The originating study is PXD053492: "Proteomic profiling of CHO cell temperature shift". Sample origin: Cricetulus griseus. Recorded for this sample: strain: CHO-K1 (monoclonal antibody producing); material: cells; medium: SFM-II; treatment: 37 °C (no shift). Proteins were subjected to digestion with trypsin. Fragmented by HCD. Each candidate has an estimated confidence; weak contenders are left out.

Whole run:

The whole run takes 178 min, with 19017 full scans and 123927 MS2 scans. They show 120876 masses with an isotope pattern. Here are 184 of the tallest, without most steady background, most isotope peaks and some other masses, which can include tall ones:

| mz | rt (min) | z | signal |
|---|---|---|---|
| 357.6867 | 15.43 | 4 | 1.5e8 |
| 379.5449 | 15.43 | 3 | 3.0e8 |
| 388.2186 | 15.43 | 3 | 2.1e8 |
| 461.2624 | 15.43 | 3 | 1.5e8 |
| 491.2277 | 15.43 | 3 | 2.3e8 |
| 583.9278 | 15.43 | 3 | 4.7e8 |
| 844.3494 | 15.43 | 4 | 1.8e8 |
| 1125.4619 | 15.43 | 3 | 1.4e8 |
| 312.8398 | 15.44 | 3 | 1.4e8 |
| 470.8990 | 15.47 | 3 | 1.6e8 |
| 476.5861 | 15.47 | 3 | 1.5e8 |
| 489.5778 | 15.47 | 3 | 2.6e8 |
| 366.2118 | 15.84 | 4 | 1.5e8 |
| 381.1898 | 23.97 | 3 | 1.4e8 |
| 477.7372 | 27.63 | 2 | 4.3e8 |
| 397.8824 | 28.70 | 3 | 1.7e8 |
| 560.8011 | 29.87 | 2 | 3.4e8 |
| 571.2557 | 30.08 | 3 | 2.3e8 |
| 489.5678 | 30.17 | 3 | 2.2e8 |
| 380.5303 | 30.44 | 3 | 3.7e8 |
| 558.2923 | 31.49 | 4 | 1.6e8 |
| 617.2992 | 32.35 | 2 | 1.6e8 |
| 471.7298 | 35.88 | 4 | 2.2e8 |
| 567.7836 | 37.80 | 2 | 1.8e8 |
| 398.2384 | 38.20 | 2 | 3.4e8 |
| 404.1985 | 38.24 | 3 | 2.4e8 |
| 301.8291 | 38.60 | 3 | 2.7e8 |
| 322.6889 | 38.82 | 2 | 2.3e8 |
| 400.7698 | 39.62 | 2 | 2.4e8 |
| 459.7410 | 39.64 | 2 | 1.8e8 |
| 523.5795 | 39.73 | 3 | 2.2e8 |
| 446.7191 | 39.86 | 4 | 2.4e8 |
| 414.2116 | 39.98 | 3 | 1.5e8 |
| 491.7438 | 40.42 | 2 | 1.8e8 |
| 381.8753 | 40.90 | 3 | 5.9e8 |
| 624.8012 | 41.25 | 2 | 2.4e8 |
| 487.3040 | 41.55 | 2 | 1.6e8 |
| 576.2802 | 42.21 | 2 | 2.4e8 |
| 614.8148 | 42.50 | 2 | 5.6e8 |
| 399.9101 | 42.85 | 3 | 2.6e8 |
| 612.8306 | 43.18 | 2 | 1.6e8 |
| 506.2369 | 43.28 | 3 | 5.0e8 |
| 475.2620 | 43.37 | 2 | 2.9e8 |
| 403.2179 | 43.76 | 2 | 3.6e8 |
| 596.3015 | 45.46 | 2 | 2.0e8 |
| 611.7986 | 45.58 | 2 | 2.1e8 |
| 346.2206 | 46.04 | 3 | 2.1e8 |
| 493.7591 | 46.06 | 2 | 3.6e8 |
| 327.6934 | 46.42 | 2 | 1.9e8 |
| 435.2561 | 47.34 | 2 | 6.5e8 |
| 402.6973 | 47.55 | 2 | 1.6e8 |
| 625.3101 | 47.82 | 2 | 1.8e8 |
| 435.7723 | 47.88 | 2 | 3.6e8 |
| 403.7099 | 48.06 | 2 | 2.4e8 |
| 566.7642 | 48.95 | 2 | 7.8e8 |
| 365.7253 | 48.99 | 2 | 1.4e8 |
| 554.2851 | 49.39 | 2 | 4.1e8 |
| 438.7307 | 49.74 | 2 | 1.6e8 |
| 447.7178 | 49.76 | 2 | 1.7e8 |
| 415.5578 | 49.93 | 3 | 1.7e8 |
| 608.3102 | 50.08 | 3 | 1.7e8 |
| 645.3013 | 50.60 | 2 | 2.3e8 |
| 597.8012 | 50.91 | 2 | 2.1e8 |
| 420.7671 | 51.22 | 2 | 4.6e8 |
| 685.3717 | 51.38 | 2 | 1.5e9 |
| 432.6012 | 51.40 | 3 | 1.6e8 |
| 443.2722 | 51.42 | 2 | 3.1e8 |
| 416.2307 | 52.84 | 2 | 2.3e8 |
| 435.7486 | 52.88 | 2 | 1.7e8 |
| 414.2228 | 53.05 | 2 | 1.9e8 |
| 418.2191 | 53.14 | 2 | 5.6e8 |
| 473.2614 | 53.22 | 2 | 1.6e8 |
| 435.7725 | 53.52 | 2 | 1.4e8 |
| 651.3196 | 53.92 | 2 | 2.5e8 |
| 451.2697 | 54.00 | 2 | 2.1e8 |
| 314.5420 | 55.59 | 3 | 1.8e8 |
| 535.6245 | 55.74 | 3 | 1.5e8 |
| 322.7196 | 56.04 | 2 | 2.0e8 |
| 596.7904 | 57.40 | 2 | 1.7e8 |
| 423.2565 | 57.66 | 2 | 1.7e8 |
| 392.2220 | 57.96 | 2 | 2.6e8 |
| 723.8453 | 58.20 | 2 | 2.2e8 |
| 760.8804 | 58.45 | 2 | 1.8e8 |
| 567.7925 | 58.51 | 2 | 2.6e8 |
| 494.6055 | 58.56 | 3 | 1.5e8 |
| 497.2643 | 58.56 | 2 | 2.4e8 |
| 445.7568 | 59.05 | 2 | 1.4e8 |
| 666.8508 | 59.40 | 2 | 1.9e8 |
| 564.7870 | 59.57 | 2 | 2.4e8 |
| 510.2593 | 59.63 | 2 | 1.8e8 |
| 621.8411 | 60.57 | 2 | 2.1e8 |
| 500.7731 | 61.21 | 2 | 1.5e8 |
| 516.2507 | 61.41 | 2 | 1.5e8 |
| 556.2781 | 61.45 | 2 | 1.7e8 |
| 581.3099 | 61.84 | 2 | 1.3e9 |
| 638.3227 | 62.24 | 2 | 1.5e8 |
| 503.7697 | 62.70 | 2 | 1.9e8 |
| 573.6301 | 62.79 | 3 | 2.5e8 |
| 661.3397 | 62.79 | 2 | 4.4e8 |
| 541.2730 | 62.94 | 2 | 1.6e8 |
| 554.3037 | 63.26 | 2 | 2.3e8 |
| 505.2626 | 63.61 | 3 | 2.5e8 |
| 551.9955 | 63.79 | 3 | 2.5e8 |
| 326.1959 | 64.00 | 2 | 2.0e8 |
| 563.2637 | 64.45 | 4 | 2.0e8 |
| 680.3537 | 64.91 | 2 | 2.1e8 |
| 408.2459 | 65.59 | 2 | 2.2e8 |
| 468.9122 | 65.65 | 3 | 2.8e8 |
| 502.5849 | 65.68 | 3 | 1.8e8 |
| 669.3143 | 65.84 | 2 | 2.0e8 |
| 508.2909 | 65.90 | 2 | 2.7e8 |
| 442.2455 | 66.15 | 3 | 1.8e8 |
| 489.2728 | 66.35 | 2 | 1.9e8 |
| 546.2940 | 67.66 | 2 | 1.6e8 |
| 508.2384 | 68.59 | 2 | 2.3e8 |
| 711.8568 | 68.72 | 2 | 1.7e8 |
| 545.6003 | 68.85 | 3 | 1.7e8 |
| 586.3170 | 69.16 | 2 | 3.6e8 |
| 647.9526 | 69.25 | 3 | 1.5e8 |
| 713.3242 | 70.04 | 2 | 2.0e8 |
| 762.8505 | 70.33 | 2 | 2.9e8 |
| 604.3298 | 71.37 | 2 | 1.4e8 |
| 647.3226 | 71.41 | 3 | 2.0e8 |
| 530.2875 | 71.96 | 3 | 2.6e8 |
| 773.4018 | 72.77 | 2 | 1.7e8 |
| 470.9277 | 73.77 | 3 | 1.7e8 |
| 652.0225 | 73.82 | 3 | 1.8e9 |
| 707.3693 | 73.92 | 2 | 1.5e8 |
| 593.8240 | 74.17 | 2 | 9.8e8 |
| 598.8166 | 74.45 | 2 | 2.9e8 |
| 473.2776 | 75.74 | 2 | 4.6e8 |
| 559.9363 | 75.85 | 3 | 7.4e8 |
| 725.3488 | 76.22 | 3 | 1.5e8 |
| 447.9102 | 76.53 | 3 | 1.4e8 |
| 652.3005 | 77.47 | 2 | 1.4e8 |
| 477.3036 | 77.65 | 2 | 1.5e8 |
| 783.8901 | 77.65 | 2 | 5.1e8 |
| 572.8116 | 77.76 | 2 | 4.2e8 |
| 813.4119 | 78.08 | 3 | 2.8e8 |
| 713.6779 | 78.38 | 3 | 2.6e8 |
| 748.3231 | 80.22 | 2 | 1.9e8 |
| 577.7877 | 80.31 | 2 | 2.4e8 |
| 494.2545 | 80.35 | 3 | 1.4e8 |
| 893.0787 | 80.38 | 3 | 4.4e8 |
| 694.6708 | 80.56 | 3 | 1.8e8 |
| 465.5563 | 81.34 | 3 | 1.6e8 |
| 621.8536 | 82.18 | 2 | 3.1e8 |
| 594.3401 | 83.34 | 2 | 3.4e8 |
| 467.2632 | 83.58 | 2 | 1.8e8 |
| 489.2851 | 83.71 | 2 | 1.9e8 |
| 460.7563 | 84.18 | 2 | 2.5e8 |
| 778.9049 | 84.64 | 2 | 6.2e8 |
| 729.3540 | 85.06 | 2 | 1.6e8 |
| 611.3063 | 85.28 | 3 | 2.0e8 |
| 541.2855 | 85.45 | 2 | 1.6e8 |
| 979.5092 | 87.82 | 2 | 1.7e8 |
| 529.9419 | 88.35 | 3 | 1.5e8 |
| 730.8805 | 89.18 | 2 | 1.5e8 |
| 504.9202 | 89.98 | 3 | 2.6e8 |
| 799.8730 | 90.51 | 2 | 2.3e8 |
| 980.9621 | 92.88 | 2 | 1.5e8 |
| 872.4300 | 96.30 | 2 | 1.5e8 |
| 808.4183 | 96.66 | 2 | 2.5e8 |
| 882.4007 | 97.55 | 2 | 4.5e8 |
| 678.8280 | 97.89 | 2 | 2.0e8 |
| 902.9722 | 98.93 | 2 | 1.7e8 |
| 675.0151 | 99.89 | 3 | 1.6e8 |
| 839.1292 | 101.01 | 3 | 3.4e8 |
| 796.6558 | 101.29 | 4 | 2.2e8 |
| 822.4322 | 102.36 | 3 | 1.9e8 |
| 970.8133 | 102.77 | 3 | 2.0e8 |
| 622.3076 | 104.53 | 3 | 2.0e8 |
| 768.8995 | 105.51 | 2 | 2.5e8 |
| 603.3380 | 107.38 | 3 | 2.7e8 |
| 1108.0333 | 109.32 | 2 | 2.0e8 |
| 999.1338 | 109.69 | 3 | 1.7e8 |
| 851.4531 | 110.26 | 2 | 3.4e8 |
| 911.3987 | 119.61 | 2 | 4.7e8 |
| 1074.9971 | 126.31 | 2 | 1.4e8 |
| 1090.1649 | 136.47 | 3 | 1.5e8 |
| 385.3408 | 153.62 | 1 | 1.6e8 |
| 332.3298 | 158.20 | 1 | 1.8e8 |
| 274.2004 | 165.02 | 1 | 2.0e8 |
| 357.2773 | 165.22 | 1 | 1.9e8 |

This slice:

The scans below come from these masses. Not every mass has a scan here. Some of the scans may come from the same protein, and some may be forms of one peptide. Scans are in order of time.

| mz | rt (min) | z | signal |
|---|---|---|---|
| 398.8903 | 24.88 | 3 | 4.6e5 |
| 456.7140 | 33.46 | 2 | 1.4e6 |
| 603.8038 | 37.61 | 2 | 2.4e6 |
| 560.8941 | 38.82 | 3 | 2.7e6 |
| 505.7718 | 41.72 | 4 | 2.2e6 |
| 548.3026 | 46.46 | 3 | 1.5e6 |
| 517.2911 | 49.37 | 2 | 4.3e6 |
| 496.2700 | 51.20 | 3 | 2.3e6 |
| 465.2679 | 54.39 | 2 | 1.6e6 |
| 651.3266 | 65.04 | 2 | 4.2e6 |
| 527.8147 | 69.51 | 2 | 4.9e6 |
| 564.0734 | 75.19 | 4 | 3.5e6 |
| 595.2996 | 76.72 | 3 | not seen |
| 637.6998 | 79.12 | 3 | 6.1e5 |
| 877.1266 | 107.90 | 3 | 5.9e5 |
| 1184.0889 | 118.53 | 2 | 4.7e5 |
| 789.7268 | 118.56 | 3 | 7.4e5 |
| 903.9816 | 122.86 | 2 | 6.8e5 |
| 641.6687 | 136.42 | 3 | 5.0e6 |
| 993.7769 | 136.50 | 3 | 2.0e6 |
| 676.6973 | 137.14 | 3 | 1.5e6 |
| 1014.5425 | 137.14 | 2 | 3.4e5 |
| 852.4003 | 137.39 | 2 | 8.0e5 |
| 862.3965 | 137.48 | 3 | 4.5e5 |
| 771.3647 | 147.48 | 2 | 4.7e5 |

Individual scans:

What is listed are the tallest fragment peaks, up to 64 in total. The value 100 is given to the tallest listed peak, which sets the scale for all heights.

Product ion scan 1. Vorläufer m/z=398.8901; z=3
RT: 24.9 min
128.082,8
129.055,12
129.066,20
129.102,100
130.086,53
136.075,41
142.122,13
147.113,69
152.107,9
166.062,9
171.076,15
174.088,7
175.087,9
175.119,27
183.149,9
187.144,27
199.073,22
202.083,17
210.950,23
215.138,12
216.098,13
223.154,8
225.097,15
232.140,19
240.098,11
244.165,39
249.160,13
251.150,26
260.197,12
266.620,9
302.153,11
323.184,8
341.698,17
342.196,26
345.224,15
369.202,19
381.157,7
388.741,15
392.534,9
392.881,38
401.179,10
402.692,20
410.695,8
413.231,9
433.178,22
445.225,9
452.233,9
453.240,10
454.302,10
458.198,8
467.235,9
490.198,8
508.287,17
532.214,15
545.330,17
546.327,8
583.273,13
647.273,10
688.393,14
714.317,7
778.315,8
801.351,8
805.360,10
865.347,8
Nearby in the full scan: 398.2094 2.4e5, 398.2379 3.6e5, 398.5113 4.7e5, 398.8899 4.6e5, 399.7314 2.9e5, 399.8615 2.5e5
ID: QQLHNSNIIK (prob. 0.99)
Source protein: TATA element modulatory factor (Tmf1, G3GS63)
Peak identities: {"y1": 147.113, "y2": 260.197, "y3^2": 187.144, "y4^2": 244.165, "y6": 688.393, "y7^2": 413.231, "y1-H2O": 129.102, "y1-NH3": 130.086, "b2-NH3": 240.098, "b5-H2O^2": 302.153, "b7-NH3": 805.360, "b7-H2O^2": 402.692}

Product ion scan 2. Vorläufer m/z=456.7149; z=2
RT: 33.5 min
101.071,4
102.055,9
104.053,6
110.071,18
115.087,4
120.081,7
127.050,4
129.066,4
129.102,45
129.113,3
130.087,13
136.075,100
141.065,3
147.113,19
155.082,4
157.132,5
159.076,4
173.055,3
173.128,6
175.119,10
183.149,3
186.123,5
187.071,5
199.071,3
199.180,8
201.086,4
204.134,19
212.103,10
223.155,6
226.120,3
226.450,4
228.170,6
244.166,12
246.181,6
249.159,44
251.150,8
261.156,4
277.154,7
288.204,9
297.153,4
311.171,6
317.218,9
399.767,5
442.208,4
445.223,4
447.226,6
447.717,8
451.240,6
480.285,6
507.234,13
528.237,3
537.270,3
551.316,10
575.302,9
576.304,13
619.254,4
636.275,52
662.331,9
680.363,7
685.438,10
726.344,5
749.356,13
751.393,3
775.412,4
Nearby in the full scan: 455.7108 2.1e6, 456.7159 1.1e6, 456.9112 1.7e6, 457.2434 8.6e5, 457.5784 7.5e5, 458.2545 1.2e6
ID: YIENMSR (prob. 0.55)
Source protein: PHD finger protein 6 (Phf6, G3HGI3), if the peptide is right
Peak identities: {"y1": 175.119, "y4": 507.234, "y5": 636.275, "y6": 749.356, "b2": 277.154, "y5-NH3": 619.254, "a2": 249.159, "immonium E": 102.055, "immonium M": 104.053, "immonium R": 129.113, "immonium Y": 136.075}

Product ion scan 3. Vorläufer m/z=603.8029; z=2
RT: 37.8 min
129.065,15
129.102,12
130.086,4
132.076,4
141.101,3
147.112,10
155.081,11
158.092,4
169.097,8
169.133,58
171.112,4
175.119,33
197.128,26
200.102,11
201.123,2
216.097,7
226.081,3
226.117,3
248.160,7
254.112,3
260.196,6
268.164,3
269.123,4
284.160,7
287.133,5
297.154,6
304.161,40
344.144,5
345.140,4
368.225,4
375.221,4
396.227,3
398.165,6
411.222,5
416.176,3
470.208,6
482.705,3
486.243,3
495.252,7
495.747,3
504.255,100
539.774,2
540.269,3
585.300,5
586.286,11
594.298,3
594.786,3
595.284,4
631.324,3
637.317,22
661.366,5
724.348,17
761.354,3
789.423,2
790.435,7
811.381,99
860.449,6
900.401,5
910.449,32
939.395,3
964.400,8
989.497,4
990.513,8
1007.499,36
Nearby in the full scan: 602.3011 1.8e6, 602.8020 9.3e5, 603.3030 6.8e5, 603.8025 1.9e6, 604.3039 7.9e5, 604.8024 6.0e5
ID: AGAPVSSPEYTK (prob. 0.99)
Source protein: Ubiquitin-conjugating enzyme E2 K (Ube2k, G3IBF7)
Peak identities: {"y1": 147.112, "y2": 248.160, "y3": 411.222, "y4": 540.269, "y5": 637.317, "y6": 724.348, "y7": 811.381, "y8": 910.449, "y9": 1007.499, "y9^2": 504.255, "y10^2": 539.774, "b2": 129.065, "b3": 200.102, "b4": 297.154, "b5": 396.227, "y1-H2O": 129.102, "y1-NH3": 130.086, "y9-H2O": 989.497, "y9-H2O^2": 495.252, "a5": 368.225, "p-NH3^2": 595.284, "internal AP-CO": 141.101, "internal AP": 169.097, "internal PV-CO": 169.133, "internal PV": 197.128, "internal GAP": 226.117, "internal APV": 268.164, "internal PVS": 284.160}

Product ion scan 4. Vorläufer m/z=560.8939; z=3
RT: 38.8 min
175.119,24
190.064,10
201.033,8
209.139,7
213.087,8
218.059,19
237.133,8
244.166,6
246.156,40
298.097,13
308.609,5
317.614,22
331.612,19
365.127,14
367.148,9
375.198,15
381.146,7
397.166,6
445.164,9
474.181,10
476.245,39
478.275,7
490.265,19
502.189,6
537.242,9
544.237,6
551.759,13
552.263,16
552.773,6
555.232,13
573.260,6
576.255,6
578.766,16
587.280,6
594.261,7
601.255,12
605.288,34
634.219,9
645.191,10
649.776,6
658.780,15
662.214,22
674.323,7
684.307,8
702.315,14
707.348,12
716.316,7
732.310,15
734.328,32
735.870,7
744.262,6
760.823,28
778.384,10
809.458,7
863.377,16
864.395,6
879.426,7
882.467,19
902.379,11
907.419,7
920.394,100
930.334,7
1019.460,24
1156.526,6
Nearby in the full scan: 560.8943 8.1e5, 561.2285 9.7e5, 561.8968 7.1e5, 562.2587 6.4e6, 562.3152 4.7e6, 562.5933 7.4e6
ID: C[Carbamidomethyl]GFC[Carbamidomethyl]HVGEEETEAR (prob. 0.99)
Source protein: PHD finger protein 6 (Phf6, G3HGI3)
Peak identities: {"y1": 175.119, "y2": 246.156, "y3": 375.198, "y4": 476.245, "y5": 605.288, "y6": 734.328, "y7": 863.377, "y8": 920.394, "y9": 1019.460, "y10": 1156.526, "y10^2": 578.766, "y11^2": 658.780, "y12^2": 732.310, "y13^2": 760.823, "b2": 218.059, "b3": 365.127, "b5": 662.214, "b5^2": 331.612, "b6^2": 381.146, "b8^2": 474.181, "y5-H2O": 587.280, "y6-H2O": 716.316, "y8-H2O": 902.379, "y11-H2O^2": 649.776, "a2": 190.064, "a5": 634.219, "internal HV-CO": 209.139, "internal HV": 237.133, "internal C[Carbamidomethyl]H": 298.097, "internal C[Carbamidomethyl]HV": 397.166, "internal FC[Carbamidomethyl]H": 445.164, "internal GFC[Carbamidomethyl]H": 502.189, "internal FC[Carbamidomethyl]HV": 544.237}

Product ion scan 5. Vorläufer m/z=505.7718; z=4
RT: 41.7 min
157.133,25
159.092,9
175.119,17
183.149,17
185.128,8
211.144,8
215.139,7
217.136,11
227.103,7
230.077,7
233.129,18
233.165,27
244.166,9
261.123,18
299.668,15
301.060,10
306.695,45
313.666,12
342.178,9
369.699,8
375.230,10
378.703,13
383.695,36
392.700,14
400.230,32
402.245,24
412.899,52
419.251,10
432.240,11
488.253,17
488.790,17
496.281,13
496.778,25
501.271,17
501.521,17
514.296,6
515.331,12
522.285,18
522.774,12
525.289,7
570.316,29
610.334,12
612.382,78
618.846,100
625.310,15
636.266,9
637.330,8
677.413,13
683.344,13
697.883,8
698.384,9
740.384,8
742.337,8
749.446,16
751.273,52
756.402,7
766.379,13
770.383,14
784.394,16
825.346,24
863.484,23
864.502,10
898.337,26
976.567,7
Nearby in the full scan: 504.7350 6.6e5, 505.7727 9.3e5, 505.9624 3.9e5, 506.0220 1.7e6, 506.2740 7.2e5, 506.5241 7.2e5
ID: RKDPEGTPYINHPIGVAR (prob. 0.99)
Source protein: Guanosine-3',5'-bis(diphosphate) 3'-pyrophosphohydrolase MESH1 (Hddc3, G3IG19)
Peak identities: {"y1": 175.119, "y4": 402.245, "y5": 515.331, "y6": 612.382, "y6^2": 306.695, "y7": 749.446, "y8": 863.484, "y9": 976.567, "y9^2": 488.790, "y10^2": 570.316, "y11^2": 618.846, "y11^3": 412.899, "y13^2": 697.883, "b3": 400.230, "b5^2": 313.666, "b6": 683.344, "b6^2": 342.178, "b7": 784.394, "b7^2": 392.700, "y11-NH3^2": 610.334, "b7-H2O": 766.379, "b7-H2O^2": 383.695, "a7": 756.402, "p-H2O^4": 501.271, "p-NH3^4": 501.521, "internal PI-CO": 183.149, "internal PI": 211.144, "internal PE": 227.103, "internal PY-CO": 233.129, "internal PY": 261.123, "internal PYIN": 488.253, "internal PYINH": 625.310, "y13^2 isotope": 698.384}

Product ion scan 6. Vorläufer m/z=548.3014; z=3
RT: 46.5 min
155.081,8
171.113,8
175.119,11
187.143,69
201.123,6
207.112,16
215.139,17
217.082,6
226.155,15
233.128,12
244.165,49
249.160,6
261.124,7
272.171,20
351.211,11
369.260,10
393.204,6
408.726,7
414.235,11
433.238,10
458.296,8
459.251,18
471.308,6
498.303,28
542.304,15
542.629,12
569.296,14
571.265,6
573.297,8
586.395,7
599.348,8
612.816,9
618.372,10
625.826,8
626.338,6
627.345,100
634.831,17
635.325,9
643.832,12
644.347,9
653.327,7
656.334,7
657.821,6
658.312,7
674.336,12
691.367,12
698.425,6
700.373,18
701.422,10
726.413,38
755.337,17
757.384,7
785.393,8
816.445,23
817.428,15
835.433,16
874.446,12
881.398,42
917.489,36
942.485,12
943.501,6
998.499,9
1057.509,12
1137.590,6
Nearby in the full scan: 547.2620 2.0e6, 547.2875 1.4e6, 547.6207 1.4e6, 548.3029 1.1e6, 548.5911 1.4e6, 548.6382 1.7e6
ID: RLVEEVTDDKTLPK (prob. 0.99)
Source protein: Guanosine-3',5'-bis(diphosphate) 3'-pyrophosphohydrolase MESH1 (Hddc3, G3IG19)
Peak identities: {"y2": 244.165, "y4": 458.296, "y5": 586.395, "y6": 701.422, "y6^2": 351.211, "y7": 816.445, "y7^2": 408.726, "y8": 917.489, "y8^2": 459.251, "y10^2": 573.297, "b3": 369.260, "b4": 498.303, "b5": 627.345, "b6": 726.413, "b7^2": 414.235, "b8": 942.485, "b9": 1057.509, "b11^2": 643.832, "b12^2": 700.373, "y2-H2O": 226.155, "b11-H2O^2": 634.831, "b11-NH3^2": 635.325, "b12-H2O^2": 691.367, "a5": 599.348, "p-H2O^3": 542.304, "p-NH3^3": 542.629, "internal TL-CO": 187.143, "internal VT": 201.123, "internal TL": 215.139, "internal TD": 217.082}

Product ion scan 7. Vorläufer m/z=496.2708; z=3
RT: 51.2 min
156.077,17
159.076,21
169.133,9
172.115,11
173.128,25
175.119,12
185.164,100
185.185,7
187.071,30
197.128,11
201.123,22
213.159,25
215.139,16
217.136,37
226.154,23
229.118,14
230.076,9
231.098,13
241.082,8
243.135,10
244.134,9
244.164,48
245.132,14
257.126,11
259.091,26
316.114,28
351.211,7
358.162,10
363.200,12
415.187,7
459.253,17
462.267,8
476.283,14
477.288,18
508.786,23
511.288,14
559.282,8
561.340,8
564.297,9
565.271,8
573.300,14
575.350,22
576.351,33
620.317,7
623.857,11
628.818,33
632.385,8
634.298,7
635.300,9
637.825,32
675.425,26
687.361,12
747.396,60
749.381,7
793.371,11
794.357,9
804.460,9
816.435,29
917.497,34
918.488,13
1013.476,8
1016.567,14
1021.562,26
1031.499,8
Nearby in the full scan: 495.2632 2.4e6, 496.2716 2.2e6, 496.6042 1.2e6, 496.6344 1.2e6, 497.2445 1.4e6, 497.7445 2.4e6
Against scan 6, this peptide measures about 156.09 Da lighter. The peaks in common include scan 6's y2, y6^2, y7, y8, y8^2 and y10^2.
ID: LVEEVTDDKTLPK (prob. 0.99)
Source protein: Guanosine-3',5'-bis(diphosphate) 3'-pyrophosphohydrolase MESH1 (Hddc3, G3IG19)
Peak identities: {"y2": 244.164, "y6^2": 351.211, "y7": 816.435, "y8": 917.497, "y8^2": 459.253, "y9": 1016.567, "y9^2": 508.786, "y10^2": 573.300, "y11^2": 637.825, "y12^2": 687.361, "b2": 213.159, "y2-H2O": 226.154, "y10-H2O^2": 564.297, "y11-H2O^2": 628.818, "a2": 185.164, "internal VEE": 358.162}
Looks chimeric with: DAEVVLTSR, charge 2, m/z 495.26; its peaks: y1 175.119, b2 187.071, b3 316.114, y3 363.200, y4 476.283, y5 575.350

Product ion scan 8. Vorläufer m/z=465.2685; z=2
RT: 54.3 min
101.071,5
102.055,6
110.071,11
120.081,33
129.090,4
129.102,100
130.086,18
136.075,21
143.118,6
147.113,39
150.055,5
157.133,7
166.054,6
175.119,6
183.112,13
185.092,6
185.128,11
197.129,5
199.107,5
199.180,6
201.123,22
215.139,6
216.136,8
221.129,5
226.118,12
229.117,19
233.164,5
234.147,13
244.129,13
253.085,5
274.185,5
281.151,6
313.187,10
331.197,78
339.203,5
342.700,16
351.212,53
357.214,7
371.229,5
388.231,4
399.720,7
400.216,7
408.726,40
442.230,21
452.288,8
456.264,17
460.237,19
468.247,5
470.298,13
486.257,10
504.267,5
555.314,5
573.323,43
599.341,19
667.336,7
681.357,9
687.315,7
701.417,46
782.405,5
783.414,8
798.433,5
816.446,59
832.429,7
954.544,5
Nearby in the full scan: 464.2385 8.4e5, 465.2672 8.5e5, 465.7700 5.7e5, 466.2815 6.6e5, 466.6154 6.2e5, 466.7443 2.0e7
ID: IDKLPTDK (prob. 0.99)
Source protein: Phospholipid-transporting ATPase (Atp10b, A0A8C2MTS5)
Peak identities: {"y1": 147.113, "y4": 460.237, "y5": 573.323, "y6": 701.417, "y6^2": 351.212, "y7": 816.446, "y7^2": 408.726, "b2": 229.117, "b3": 357.214, "b4": 470.298, "y1-H2O": 129.102, "y1-NH3": 130.086, "y2-H2O": 244.129, "y4-H2O": 442.230, "y5-H2O": 555.314, "y6-NH3^2": 342.700, "y7-H2O": 798.433, "y7-H2O^2": 399.720, "y7-NH3^2": 400.216, "b3-H2O": 339.203, "b4-H2O": 452.288, "a2": 201.123, "p-H2O^2": 456.264, "internal PT": 199.107}

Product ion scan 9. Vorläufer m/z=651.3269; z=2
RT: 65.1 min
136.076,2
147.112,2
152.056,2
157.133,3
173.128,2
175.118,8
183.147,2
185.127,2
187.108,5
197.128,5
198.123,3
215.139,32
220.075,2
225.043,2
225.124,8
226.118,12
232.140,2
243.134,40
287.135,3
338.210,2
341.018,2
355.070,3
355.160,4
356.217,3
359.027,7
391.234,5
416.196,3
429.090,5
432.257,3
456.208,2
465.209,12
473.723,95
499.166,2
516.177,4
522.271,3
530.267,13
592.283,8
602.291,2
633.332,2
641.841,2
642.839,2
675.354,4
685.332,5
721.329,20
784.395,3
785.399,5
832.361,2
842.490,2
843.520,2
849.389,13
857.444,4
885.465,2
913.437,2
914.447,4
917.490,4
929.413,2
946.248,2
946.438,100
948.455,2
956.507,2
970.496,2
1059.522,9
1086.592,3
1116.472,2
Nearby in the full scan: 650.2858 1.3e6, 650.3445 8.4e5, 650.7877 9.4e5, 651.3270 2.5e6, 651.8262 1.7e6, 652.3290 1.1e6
ID: ELLPQEC[Carbamidomethyl]SIGR (prob. 0.99)
Source protein: Putative tRNA (cytidine(32)/guanosine(34)-2'-O)-methyltransferase (FTSJ1, A0A061I111)
Peak identities: {"y1": 175.118, "y2": 232.140, "y4": 432.257, "y5": 592.283, "y6": 721.329, "y7": 849.389, "y8": 946.438, "y8^2": 473.723, "y9": 1059.522, "y9^2": 530.267, "b2": 243.134, "b3": 356.217, "y7-NH3": 832.361, "y7-H2O^2": 416.196, "y8-NH3": 929.413, "y8-NH3^2": 465.209, "b2-H2O": 225.124, "b3-H2O": 338.210, "a2": 215.139, "internal PQ-CO": 198.123, "internal PQ": 226.118, "internal PQE": 355.160}

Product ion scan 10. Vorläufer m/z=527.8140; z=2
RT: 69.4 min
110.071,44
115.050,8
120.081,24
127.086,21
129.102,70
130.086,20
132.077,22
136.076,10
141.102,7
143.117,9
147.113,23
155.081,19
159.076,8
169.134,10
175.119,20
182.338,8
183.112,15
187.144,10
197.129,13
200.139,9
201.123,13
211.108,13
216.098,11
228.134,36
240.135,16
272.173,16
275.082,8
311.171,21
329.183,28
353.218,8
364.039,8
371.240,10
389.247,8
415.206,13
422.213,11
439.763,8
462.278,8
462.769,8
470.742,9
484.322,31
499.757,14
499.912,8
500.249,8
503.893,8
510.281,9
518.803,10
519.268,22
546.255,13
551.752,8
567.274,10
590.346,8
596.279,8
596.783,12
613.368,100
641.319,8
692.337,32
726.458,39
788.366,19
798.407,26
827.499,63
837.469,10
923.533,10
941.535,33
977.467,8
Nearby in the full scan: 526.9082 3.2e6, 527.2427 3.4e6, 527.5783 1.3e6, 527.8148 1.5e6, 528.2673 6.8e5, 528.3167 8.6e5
ID: INTIEIVPR (prob. 0.99)
Source protein: Large ribosomal subunit protein bL21m (Mrpl21, G3IEZ6)
Peak identities: {"y1": 175.119, "y2": 272.173, "y3": 371.240, "y4": 484.322, "y5": 613.368, "y6": 726.458, "y7": 827.499, "y8": 941.535, "b2": 228.134, "b3": 329.183, "y8-H2O": 923.533, "y8-NH3^2": 462.769, "b2-NH3": 211.108, "b3-H2O": 311.171, "a2": 200.139, "p-H2O^2": 518.803}

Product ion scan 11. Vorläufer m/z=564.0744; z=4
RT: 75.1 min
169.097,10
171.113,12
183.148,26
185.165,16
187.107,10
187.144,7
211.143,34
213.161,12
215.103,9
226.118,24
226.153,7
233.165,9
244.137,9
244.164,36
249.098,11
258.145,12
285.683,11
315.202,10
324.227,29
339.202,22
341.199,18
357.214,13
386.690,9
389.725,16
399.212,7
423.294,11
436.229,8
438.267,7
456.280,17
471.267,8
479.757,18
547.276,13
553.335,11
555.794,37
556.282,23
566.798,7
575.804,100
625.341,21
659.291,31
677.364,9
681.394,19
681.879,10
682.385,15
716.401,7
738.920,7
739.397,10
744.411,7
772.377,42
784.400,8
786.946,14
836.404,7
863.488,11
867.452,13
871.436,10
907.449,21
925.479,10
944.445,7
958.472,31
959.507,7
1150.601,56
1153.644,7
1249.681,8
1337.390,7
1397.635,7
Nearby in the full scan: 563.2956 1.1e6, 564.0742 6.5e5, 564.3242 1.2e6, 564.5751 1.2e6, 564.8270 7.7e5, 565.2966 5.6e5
ID: VDKLPQPLIVPQC[Carbamidomethyl]HTVLAPK (prob. 0.99)
Source protein: Putative tRNA (cytidine(32)/guanosine(34)-2'-O)-methyltransferase (FTSJ1, A0A061I111)
Peak identities: {"y2": 244.164, "y3": 315.202, "y8": 925.479, "y10": 1150.601, "y10^2": 575.804, "y11": 1249.681, "y11^2": 625.341, "y12^2": 681.879, "y14^2": 786.946, "b2": 215.103, "b4": 456.280, "b5": 553.335, "b6": 681.394, "b6^2": 341.199, "b7^2": 389.725, "y2-H2O": 226.153, "y10-H2O^2": 566.798, "b4-H2O": 438.267, "a2": 187.107, "internal PLI": 324.227, "internal LPQ": 339.202, "internal DKL": 357.214, "internal PLIV": 423.294, "y12^2 isotope": 682.385}

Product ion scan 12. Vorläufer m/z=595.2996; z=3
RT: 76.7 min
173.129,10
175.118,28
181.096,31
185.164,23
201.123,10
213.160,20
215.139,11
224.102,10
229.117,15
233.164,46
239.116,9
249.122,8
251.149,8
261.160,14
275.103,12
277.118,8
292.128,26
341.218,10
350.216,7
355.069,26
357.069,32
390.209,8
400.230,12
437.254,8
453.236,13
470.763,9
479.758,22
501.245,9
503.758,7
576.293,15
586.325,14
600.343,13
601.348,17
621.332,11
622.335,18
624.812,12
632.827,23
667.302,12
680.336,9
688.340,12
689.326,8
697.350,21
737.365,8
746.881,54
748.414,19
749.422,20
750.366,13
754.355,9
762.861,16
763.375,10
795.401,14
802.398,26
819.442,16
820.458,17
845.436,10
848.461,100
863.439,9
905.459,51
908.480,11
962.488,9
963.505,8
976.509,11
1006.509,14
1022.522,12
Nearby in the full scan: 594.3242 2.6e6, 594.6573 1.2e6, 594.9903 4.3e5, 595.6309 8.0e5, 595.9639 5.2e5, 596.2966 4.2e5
ID: YQVELENLKDDYVR (prob. 0.99)
Source protein: TATA element modulatory factor (Tmf1, G3GS63)
Peak identities: {"y1": 175.118, "y3": 437.254, "y5": 667.302, "y6": 795.401, "y7": 908.480, "y8": 1022.522, "y10^2": 632.827, "y11^2": 697.350, "y12^2": 746.881, "b2": 292.128, "y11-H2O^2": 688.340, "y13-NH3^2": 802.398, "b2-NH3": 275.103}

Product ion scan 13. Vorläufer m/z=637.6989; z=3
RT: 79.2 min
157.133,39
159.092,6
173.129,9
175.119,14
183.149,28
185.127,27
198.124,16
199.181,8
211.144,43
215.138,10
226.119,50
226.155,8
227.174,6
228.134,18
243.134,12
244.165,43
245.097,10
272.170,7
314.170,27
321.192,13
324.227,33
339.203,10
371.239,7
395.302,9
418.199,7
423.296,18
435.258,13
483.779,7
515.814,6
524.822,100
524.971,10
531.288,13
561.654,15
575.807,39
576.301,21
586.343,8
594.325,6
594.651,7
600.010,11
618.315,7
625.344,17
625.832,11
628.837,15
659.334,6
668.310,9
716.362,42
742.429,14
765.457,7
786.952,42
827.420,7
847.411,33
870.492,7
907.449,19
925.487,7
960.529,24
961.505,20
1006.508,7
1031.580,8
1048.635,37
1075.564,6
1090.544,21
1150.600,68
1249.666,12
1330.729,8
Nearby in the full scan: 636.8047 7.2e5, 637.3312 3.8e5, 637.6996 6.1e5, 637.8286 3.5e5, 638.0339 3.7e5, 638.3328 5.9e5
Against scan 11, the neutral mass is about 342.19 Da lighter. Shared peaks include scan 11's y2, y8, y10, y10^2, y11, y11^2 and y14^2. Moved by the same mass: scan 11's b5 to 211.144 (b2 here), b6 to 339.203 (b3 here).
ID: LPQPLIVPQC[Carbamidomethyl]HTVLAPK (prob. 0.90)
Source protein: Putative tRNA (cytidine(32)/guanosine(34)-2'-O)-methyltransferase (FTSJ1, A0A061I111)
Peak identities: {"y2": 244.165, "y7": 765.457, "y8": 925.487, "y10": 1150.600, "y10^2": 575.807, "y11": 1249.666, "y11^2": 625.344, "y14^2": 786.952, "y14^3": 524.971, "y16^3": 600.010, "b2": 211.144, "b3": 339.203, "y2-H2O": 226.155, "b3-H2O": 321.192, "a2": 183.149, "internal PLI": 324.227, "internal PLIV": 423.296}

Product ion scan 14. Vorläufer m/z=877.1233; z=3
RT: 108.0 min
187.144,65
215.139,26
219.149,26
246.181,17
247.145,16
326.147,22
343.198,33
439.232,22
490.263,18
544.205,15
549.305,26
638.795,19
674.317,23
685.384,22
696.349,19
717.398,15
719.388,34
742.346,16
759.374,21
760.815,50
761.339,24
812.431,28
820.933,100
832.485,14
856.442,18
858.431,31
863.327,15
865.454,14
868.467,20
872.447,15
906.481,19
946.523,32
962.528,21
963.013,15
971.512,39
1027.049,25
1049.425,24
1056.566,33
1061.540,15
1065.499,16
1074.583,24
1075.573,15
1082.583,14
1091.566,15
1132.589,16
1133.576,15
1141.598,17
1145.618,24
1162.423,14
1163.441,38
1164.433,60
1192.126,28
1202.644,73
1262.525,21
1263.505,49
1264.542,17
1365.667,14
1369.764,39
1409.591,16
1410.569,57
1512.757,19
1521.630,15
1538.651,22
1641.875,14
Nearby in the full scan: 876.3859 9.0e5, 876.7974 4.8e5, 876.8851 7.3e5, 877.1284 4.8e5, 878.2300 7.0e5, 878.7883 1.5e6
ID: VFTTQELVQAFTHAPAALEADKGGK (prob. 0.90)
Source protein: Activator of 90 kDa heat shock protein ATPase homolog 1 (Ahsa1, G3H638)
Peak identities: {"y11": 1056.566, "y15": 1512.757, "y17^2": 856.442, "y19^2": 962.528, "y20^2": 1027.049, "y22^2": 1141.598, "y23^2": 1192.126, "b2": 247.145, "y22-H2O^2": 1132.589, "a2": 219.149}

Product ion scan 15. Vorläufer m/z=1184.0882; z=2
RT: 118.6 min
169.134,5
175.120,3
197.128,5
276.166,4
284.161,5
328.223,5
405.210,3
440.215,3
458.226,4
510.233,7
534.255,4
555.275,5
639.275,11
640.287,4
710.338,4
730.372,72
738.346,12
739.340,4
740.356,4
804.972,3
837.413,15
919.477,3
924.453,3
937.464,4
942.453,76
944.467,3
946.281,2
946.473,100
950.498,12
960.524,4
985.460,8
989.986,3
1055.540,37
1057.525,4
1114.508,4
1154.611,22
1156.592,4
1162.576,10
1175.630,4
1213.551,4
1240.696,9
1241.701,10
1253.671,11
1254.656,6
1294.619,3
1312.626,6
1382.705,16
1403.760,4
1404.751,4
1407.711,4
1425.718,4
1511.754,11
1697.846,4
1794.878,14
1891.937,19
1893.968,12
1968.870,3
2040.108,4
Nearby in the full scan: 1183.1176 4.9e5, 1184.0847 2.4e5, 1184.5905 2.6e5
ID: TSLSSPPWEEVVLPDPVEETR (prob. 0.99)
Source protein: Large ribosomal subunit protein bL21m (Mrpl21, G3IEZ6)
Peak identities: {"y1": 175.120, "y2": 276.166, "y3": 405.210, "y4": 534.255, "y6": 730.372, "y8": 942.453, "y9": 1055.540, "y10": 1154.611, "y11": 1253.671, "y12": 1382.705, "y13": 1511.754, "y14": 1697.846, "y15": 1794.878, "y16": 1891.937, "y16^2": 946.473, "y17^2": 989.986, "b9": 985.460, "b10": 1114.508, "b11": 1213.551, "b12": 1312.626, "b13": 1425.718, "y8-H2O": 924.453, "y16-H2O^2": 937.464, "b3-H2O": 284.161, "b5-H2O": 458.226, "b6-H2O": 555.275, "b12-H2O": 1294.619, "b13-H2O": 1407.711, "internal PV-CO": 169.134, "internal PV": 197.128, "internal PPWE": 510.233, "internal PPWEE": 639.275, "internal PPWEEV": 738.346, "internal PWEEVV": 740.356}

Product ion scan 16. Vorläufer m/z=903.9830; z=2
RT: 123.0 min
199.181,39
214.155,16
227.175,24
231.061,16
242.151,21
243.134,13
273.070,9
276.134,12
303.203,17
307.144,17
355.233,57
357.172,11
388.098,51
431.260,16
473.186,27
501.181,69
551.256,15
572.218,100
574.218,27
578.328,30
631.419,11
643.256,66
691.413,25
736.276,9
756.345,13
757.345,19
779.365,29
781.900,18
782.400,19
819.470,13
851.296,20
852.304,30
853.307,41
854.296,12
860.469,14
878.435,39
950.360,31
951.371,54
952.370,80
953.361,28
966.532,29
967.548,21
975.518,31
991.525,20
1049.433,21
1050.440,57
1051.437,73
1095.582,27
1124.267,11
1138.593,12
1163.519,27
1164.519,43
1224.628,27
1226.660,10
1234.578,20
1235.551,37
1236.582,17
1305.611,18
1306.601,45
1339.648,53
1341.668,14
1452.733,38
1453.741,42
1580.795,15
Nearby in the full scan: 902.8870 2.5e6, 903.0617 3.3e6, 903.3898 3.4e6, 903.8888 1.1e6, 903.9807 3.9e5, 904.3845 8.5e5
ID: LLQLDEEFQLFQGVK (prob. 0.99)
Source protein: Putative tRNA (cytidine(32)/guanosine(34)-2'-O)-methyltransferase (FTSJ1, A0A061I111)
Peak identities: {"y3": 303.203, "y4": 431.260, "y5": 578.328, "y6": 691.413, "y7": 819.470, "y8": 966.532, "y9": 1095.582, "y10": 1224.628, "y11": 1339.648, "y12": 1452.733, "y13": 1580.795, "b2": 227.175, "b3": 355.233, "y13-H2O^2": 781.900, "a2": 199.181, "y13-H2O^2 isotope": 782.400, "y12 isotope": 1453.741}

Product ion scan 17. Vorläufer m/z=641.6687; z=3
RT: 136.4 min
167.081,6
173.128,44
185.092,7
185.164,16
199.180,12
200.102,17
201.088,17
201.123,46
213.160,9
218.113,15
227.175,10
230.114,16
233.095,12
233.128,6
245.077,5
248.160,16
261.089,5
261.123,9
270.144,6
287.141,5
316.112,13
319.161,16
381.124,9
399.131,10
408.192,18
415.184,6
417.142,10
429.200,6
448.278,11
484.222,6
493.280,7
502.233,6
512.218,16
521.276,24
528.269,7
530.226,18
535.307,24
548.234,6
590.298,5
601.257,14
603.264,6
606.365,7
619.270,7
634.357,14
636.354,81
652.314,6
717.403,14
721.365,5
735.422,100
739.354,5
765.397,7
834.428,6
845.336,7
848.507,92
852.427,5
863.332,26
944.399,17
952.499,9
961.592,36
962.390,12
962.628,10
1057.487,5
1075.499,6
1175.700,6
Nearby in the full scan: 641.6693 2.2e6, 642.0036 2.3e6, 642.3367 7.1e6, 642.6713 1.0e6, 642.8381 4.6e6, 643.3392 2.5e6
ID: EMSSIAEDVIIVTSSLTK (prob. 0.99)
Source protein: Coatomer subunit gamma (Copg1, G3HID3)
Peak identities: {"y2": 248.160, "y4": 448.278, "y5": 535.307, "y6": 636.354, "y7": 735.422, "y8": 848.507, "y9": 961.592, "b2": 261.089, "b5": 548.234, "b6": 619.270, "b10": 1075.499, "b4-H2O": 417.142, "b5-H2O": 530.226, "b8-H2O": 845.336, "b9-H2O": 944.399, "b10-H2O": 1057.487, "a2": 233.095, "internal SI-CO": 173.128, "internal VI-CO": 185.164, "internal II-CO": 199.180, "internal AE": 201.088, "internal SI": 201.123, "internal VI": 213.160, "internal II": 227.175, "internal ED": 245.077, "internal AED": 316.112, "internal AEDV": 415.184, "internal IAED": 429.200}

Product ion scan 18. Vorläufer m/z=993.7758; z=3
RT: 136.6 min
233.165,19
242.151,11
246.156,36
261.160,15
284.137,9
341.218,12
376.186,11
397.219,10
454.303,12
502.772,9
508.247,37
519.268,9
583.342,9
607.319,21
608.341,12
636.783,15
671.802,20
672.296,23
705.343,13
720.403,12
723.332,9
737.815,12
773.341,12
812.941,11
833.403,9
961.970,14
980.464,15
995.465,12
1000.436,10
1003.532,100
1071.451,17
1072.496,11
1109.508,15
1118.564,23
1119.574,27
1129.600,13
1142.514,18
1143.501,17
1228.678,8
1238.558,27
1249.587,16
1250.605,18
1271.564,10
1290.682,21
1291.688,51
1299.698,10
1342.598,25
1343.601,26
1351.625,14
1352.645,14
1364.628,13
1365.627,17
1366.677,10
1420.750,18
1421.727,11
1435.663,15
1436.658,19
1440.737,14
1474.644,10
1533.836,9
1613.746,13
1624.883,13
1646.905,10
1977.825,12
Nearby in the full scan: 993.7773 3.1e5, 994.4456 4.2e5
ID: EDGFTAEHLAAEAMAADMDPWLVFDAR (prob. 0.99)
Source protein: UPF0696 protein C11orf68 homolog (CUNH11orf68, A0A3L7HYL3)
Peak identities: {"y2": 246.156, "y4": 508.247, "y5": 607.319, "y6": 720.403, "y8": 1003.532, "y9": 1118.564, "y10": 1249.587, "y11": 1364.628, "y12": 1435.663, "b9": 1000.436, "b11": 1142.514, "b12": 1271.564, "b13": 1342.598, "b13^2": 671.802, "y9 isotope": 1119.574, "b13 isotope": 1343.601, "y11 isotope": 1365.627, "y12 isotope": 1436.658}
Looks chimeric with: LFLDFLEEFQGSDGEIK, charge 2, m/z 993.98; its peaks: b2 261.160, y7 705.343, y8 833.403, y9 980.464, y10 1109.508, y11 1238.558

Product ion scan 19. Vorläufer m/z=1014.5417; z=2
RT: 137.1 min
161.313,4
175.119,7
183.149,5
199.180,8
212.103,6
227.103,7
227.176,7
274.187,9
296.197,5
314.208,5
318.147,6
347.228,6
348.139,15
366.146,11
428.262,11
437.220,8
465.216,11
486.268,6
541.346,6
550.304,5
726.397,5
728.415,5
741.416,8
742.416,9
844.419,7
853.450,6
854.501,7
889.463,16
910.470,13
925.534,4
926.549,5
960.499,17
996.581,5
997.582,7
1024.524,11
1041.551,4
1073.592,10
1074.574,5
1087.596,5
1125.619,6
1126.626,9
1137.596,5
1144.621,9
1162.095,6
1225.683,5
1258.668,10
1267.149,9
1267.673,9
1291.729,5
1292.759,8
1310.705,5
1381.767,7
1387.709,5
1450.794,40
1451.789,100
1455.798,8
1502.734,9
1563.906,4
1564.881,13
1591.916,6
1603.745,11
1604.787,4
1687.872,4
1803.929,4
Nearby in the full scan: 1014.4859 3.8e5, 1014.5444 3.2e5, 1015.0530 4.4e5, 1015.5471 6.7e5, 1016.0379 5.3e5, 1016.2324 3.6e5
ID: FSMVLPEVEAALAEIPGVR (prob. 0.99)
Source protein: Isochorismatase domain-containing protein 1 (Isoc1, A0A8C2M125)
Peak identities: {"y1": 175.119, "y2": 274.187, "y4": 428.262, "y5": 541.346, "y7": 741.416, "y8": 854.501, "y9": 925.534, "y10": 996.581, "y11": 1125.619, "y14": 1450.794, "b3": 366.146, "b4": 465.216, "b3-H2O": 348.139, "a4": 437.220, "internal SMV": 318.147}

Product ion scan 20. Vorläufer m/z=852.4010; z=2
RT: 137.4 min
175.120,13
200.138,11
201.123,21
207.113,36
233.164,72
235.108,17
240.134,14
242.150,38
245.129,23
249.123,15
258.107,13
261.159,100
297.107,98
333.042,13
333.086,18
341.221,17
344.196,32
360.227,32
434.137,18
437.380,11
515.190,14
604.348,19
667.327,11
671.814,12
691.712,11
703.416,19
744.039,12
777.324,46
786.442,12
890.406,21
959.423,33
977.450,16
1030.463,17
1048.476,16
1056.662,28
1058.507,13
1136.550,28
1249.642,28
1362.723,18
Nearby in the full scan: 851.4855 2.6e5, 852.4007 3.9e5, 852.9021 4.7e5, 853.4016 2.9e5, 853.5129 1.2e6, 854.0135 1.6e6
ID: FIVPFVTC[Carbamidomethyl]GDLSAYD (prob. 0.99)
Source protein: Putative tRNA (cytidine(32)/guanosine(34)-2'-O)-methyltransferase (FTSJ1, A0A061I111)
Peak identities: {"y2": 297.107, "b2": 261.159, "b3": 360.227, "b5": 604.348, "b6": 703.416, "b10": 1136.550, "a2": 233.164, "internal VT": 201.123, "internal AY-CO": 207.113, "internal AY": 235.108, "internal PF": 245.129, "internal C[Carbamidomethyl]GD": 333.086, "internal VPF": 344.196}

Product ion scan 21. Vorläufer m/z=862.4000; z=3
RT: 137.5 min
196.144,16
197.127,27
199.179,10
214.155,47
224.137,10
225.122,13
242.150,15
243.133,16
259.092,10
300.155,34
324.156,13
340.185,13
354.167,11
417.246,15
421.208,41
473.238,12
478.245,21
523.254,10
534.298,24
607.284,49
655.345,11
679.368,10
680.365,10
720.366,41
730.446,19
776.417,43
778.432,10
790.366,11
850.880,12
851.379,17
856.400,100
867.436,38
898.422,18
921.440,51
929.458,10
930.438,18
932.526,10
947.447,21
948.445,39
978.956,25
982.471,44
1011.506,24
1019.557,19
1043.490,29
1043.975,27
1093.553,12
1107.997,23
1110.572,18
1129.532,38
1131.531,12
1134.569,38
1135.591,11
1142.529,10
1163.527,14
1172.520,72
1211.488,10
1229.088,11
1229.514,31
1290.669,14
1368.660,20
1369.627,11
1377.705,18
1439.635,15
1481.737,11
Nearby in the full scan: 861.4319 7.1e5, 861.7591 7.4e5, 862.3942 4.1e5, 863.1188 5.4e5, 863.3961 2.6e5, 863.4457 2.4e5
ID: QLEEEDGSRDSPLFDFIESCLR (prob. 0.99)
Source protein: Coatomer subunit gamma (Copg1, G3HID3)
Peak identities: {"y4": 478.245, "y5": 607.284, "y6": 720.366, "y7": 867.436, "y8": 982.471, "y9": 1129.532, "y16^2": 921.440, "y17^2": 978.956, "y18^2": 1043.490, "y19^2": 1107.997, "y20^2": 1172.520, "y21^2": 1229.088, "b2": 242.150, "y20-H2O^2": 1163.527, "b2-H2O": 224.137, "b2-NH3": 225.122, "b3-NH3": 354.167, "b11-NH3": 1229.514, "b13-NH3": 1439.635, "b15-H2O^2": 850.880, "b15-NH3^2": 851.379, "a2": 214.155, "p-H2O^3": 856.400, "internal LE": 243.133, "internal EE": 259.092, "internal PLFD": 473.238, "internal LFDF": 523.254}

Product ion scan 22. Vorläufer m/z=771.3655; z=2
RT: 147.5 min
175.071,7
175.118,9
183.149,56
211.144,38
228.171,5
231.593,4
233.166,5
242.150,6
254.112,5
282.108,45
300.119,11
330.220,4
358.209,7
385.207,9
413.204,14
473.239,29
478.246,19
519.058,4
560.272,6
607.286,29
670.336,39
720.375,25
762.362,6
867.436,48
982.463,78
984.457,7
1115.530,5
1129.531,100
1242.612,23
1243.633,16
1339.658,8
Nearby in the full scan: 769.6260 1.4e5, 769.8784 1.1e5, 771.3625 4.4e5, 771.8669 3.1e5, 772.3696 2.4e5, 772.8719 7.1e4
Compared with scan 21, this peptide measures about 1043.46 Da lighter. Shared peaks include that scan's y4, y5, y6, y7, y8 and y9.
ID: DSPLFDFIESCLR (prob. 0.99)
Source protein: Coatomer subunit gamma (Copg1, G3HID3)
Peak identities: {"y1": 175.118, "y4": 478.246, "y5": 607.286, "y6": 720.375, "y7": 867.436, "y8": 982.463, "y9": 1129.531, "y10": 1242.612, "y11": 1339.658, "y11^2": 670.336, "b3": 300.119, "b4": 413.204, "b5": 560.272, "b3-H2O": 282.108, "a2": 175.071, "a4": 385.207, "p-H2O^2": 762.362, "internal PL-CO": 183.149, "internal PL": 211.144, "internal PLF": 358.209, "internal PLFD": 473.239}

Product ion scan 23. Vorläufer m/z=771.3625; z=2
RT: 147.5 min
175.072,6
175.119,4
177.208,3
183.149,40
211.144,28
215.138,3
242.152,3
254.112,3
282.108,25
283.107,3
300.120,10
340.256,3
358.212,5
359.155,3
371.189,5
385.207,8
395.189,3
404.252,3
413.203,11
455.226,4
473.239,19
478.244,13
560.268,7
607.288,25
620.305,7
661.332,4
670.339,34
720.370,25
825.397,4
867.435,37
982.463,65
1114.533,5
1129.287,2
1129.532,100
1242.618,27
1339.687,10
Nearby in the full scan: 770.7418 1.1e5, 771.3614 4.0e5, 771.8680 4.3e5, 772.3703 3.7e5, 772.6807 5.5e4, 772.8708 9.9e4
The same precursor as scan 22 and at about the same time. Shared peaks include scan 22's y5, y6, y7, y8, y9, y10, y11 and y11^2.
ID: DSPLFDFIESCLR (prob. 0.99)
Source protein: Coatomer subunit gamma (Copg1, G3HID3)
Peak identities: {"y1": 175.119, "y4": 478.244, "y5": 607.288, "y6": 720.370, "y7": 867.435, "y8": 982.463, "y9": 1129.532, "y10": 1242.618, "y11": 1339.687, "y11^2": 670.339, "b3": 300.120, "b4": 413.203, "b5": 560.268, "y11-H2O^2": 661.332, "b3-H2O": 282.108, "b4-H2O": 395.189, "a2": 175.072, "a4": 385.207, "internal PL-CO": 183.149, "internal PL": 211.144, "internal PLF": 358.212, "internal PLFD": 473.239, "internal PLFDF": 620.305}

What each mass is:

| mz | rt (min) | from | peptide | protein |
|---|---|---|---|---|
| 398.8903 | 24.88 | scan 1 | QQLHNSNIIK | Tmf1 |
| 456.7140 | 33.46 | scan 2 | YIENMSR (uncertain) | Phf6, if the peptide is right |
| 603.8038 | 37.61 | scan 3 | AGAPVSSPEYTK | Ube2k |
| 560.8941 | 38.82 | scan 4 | C[Carbamidomethyl]GFC[Carbamidomethyl]HVGEEETEAR | Phf6 |
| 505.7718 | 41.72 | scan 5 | RKDPEGTPYINHPIGVAR | Hddc3 |
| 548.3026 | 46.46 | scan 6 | RLVEEVTDDKTLPK | Hddc3 |
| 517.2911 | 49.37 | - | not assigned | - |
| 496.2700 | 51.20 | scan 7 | LVEEVTDDKTLPK | Hddc3 |
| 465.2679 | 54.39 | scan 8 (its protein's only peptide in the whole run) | IDKLPTDK | Atp10b (rests on one peptide) |
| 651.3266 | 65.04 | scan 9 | ELLPQEC[Carbamidomethyl]SIGR | FTSJ1 |
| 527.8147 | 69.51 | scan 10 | INTIEIVPR | Mrpl21 |
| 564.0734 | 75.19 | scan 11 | VDKLPQPLIVPQC[Carbamidomethyl]HTVLAPK | FTSJ1 |
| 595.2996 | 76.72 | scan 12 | YQVELENLKDDYVR | Tmf1 |
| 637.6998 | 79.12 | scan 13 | LPQPLIVPQC[Carbamidomethyl]HTVLAPK | FTSJ1 |
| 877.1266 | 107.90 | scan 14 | VFTTQELVQAFTHAPAALEADKGGK | Ahsa1 |
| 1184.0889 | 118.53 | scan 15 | TSLSSPPWEEVVLPDPVEETR | Mrpl21 |
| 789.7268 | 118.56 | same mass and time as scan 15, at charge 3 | TSLSSPPWEEVVLPDPVEETR | Mrpl21 |
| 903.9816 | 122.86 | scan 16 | LLQLDEEFQLFQGVK | FTSJ1 |
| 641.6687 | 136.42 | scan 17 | EMSSIAEDVIIVTSSLTK | Copg1 |
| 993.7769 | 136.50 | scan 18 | EDGFTAEHLAAEAMAADMDPWLVFDAR | CUNH11orf68 |
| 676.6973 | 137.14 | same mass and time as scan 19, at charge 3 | FSMVLPEVEAALAEIPGVR | Isoc1 |
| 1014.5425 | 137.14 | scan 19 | FSMVLPEVEAALAEIPGVR | Isoc1 |
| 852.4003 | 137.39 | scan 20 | FIVPFVTC[Carbamidomethyl]GDLSAYD | FTSJ1 |
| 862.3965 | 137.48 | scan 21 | QLEEEDGSRDSPLFDFIESCLR | Copg1 |
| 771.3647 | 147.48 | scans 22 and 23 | DSPLFDFIESCLR | Copg1 |

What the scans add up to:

- Scans 1 and 12: 2 peptides of TATA element modulatory factor (Tmf1, G3GS63). These scans cover residues 569-578 and 867-880 of its 1094 residues.
- Scans 5, 6 and 7: 3 peptides of Guanosine-3',5'-bis(diphosphate) 3'-pyrophosphohydrolase MESH1 (Hddc3, G3IG19). These scans cover residues 24-41 and 84-97 of its 179 residues.
- Scans 9, 11, 13, 16 and 20: 5 peptides of Putative tRNA (cytidine(32)/guanosine(34)-2'-O)-methyltransferase (FTSJ1, A0A061I111). These scans cover residues 121-135, 323-337 and 381-411 of its 422 residues.
- Scans 10 and 15: 2 peptides of Large ribosomal subunit protein bL21m (Mrpl21, G3IEZ6). These scans cover residues 58-78 and 199-207 of its 209 residues.
- Scans 17, 21, 22 and 23: 3 peptides of Coatomer subunit gamma (Copg1, G3HID3). These scans cover residues 94-111 and 239-260 of its 874 residues.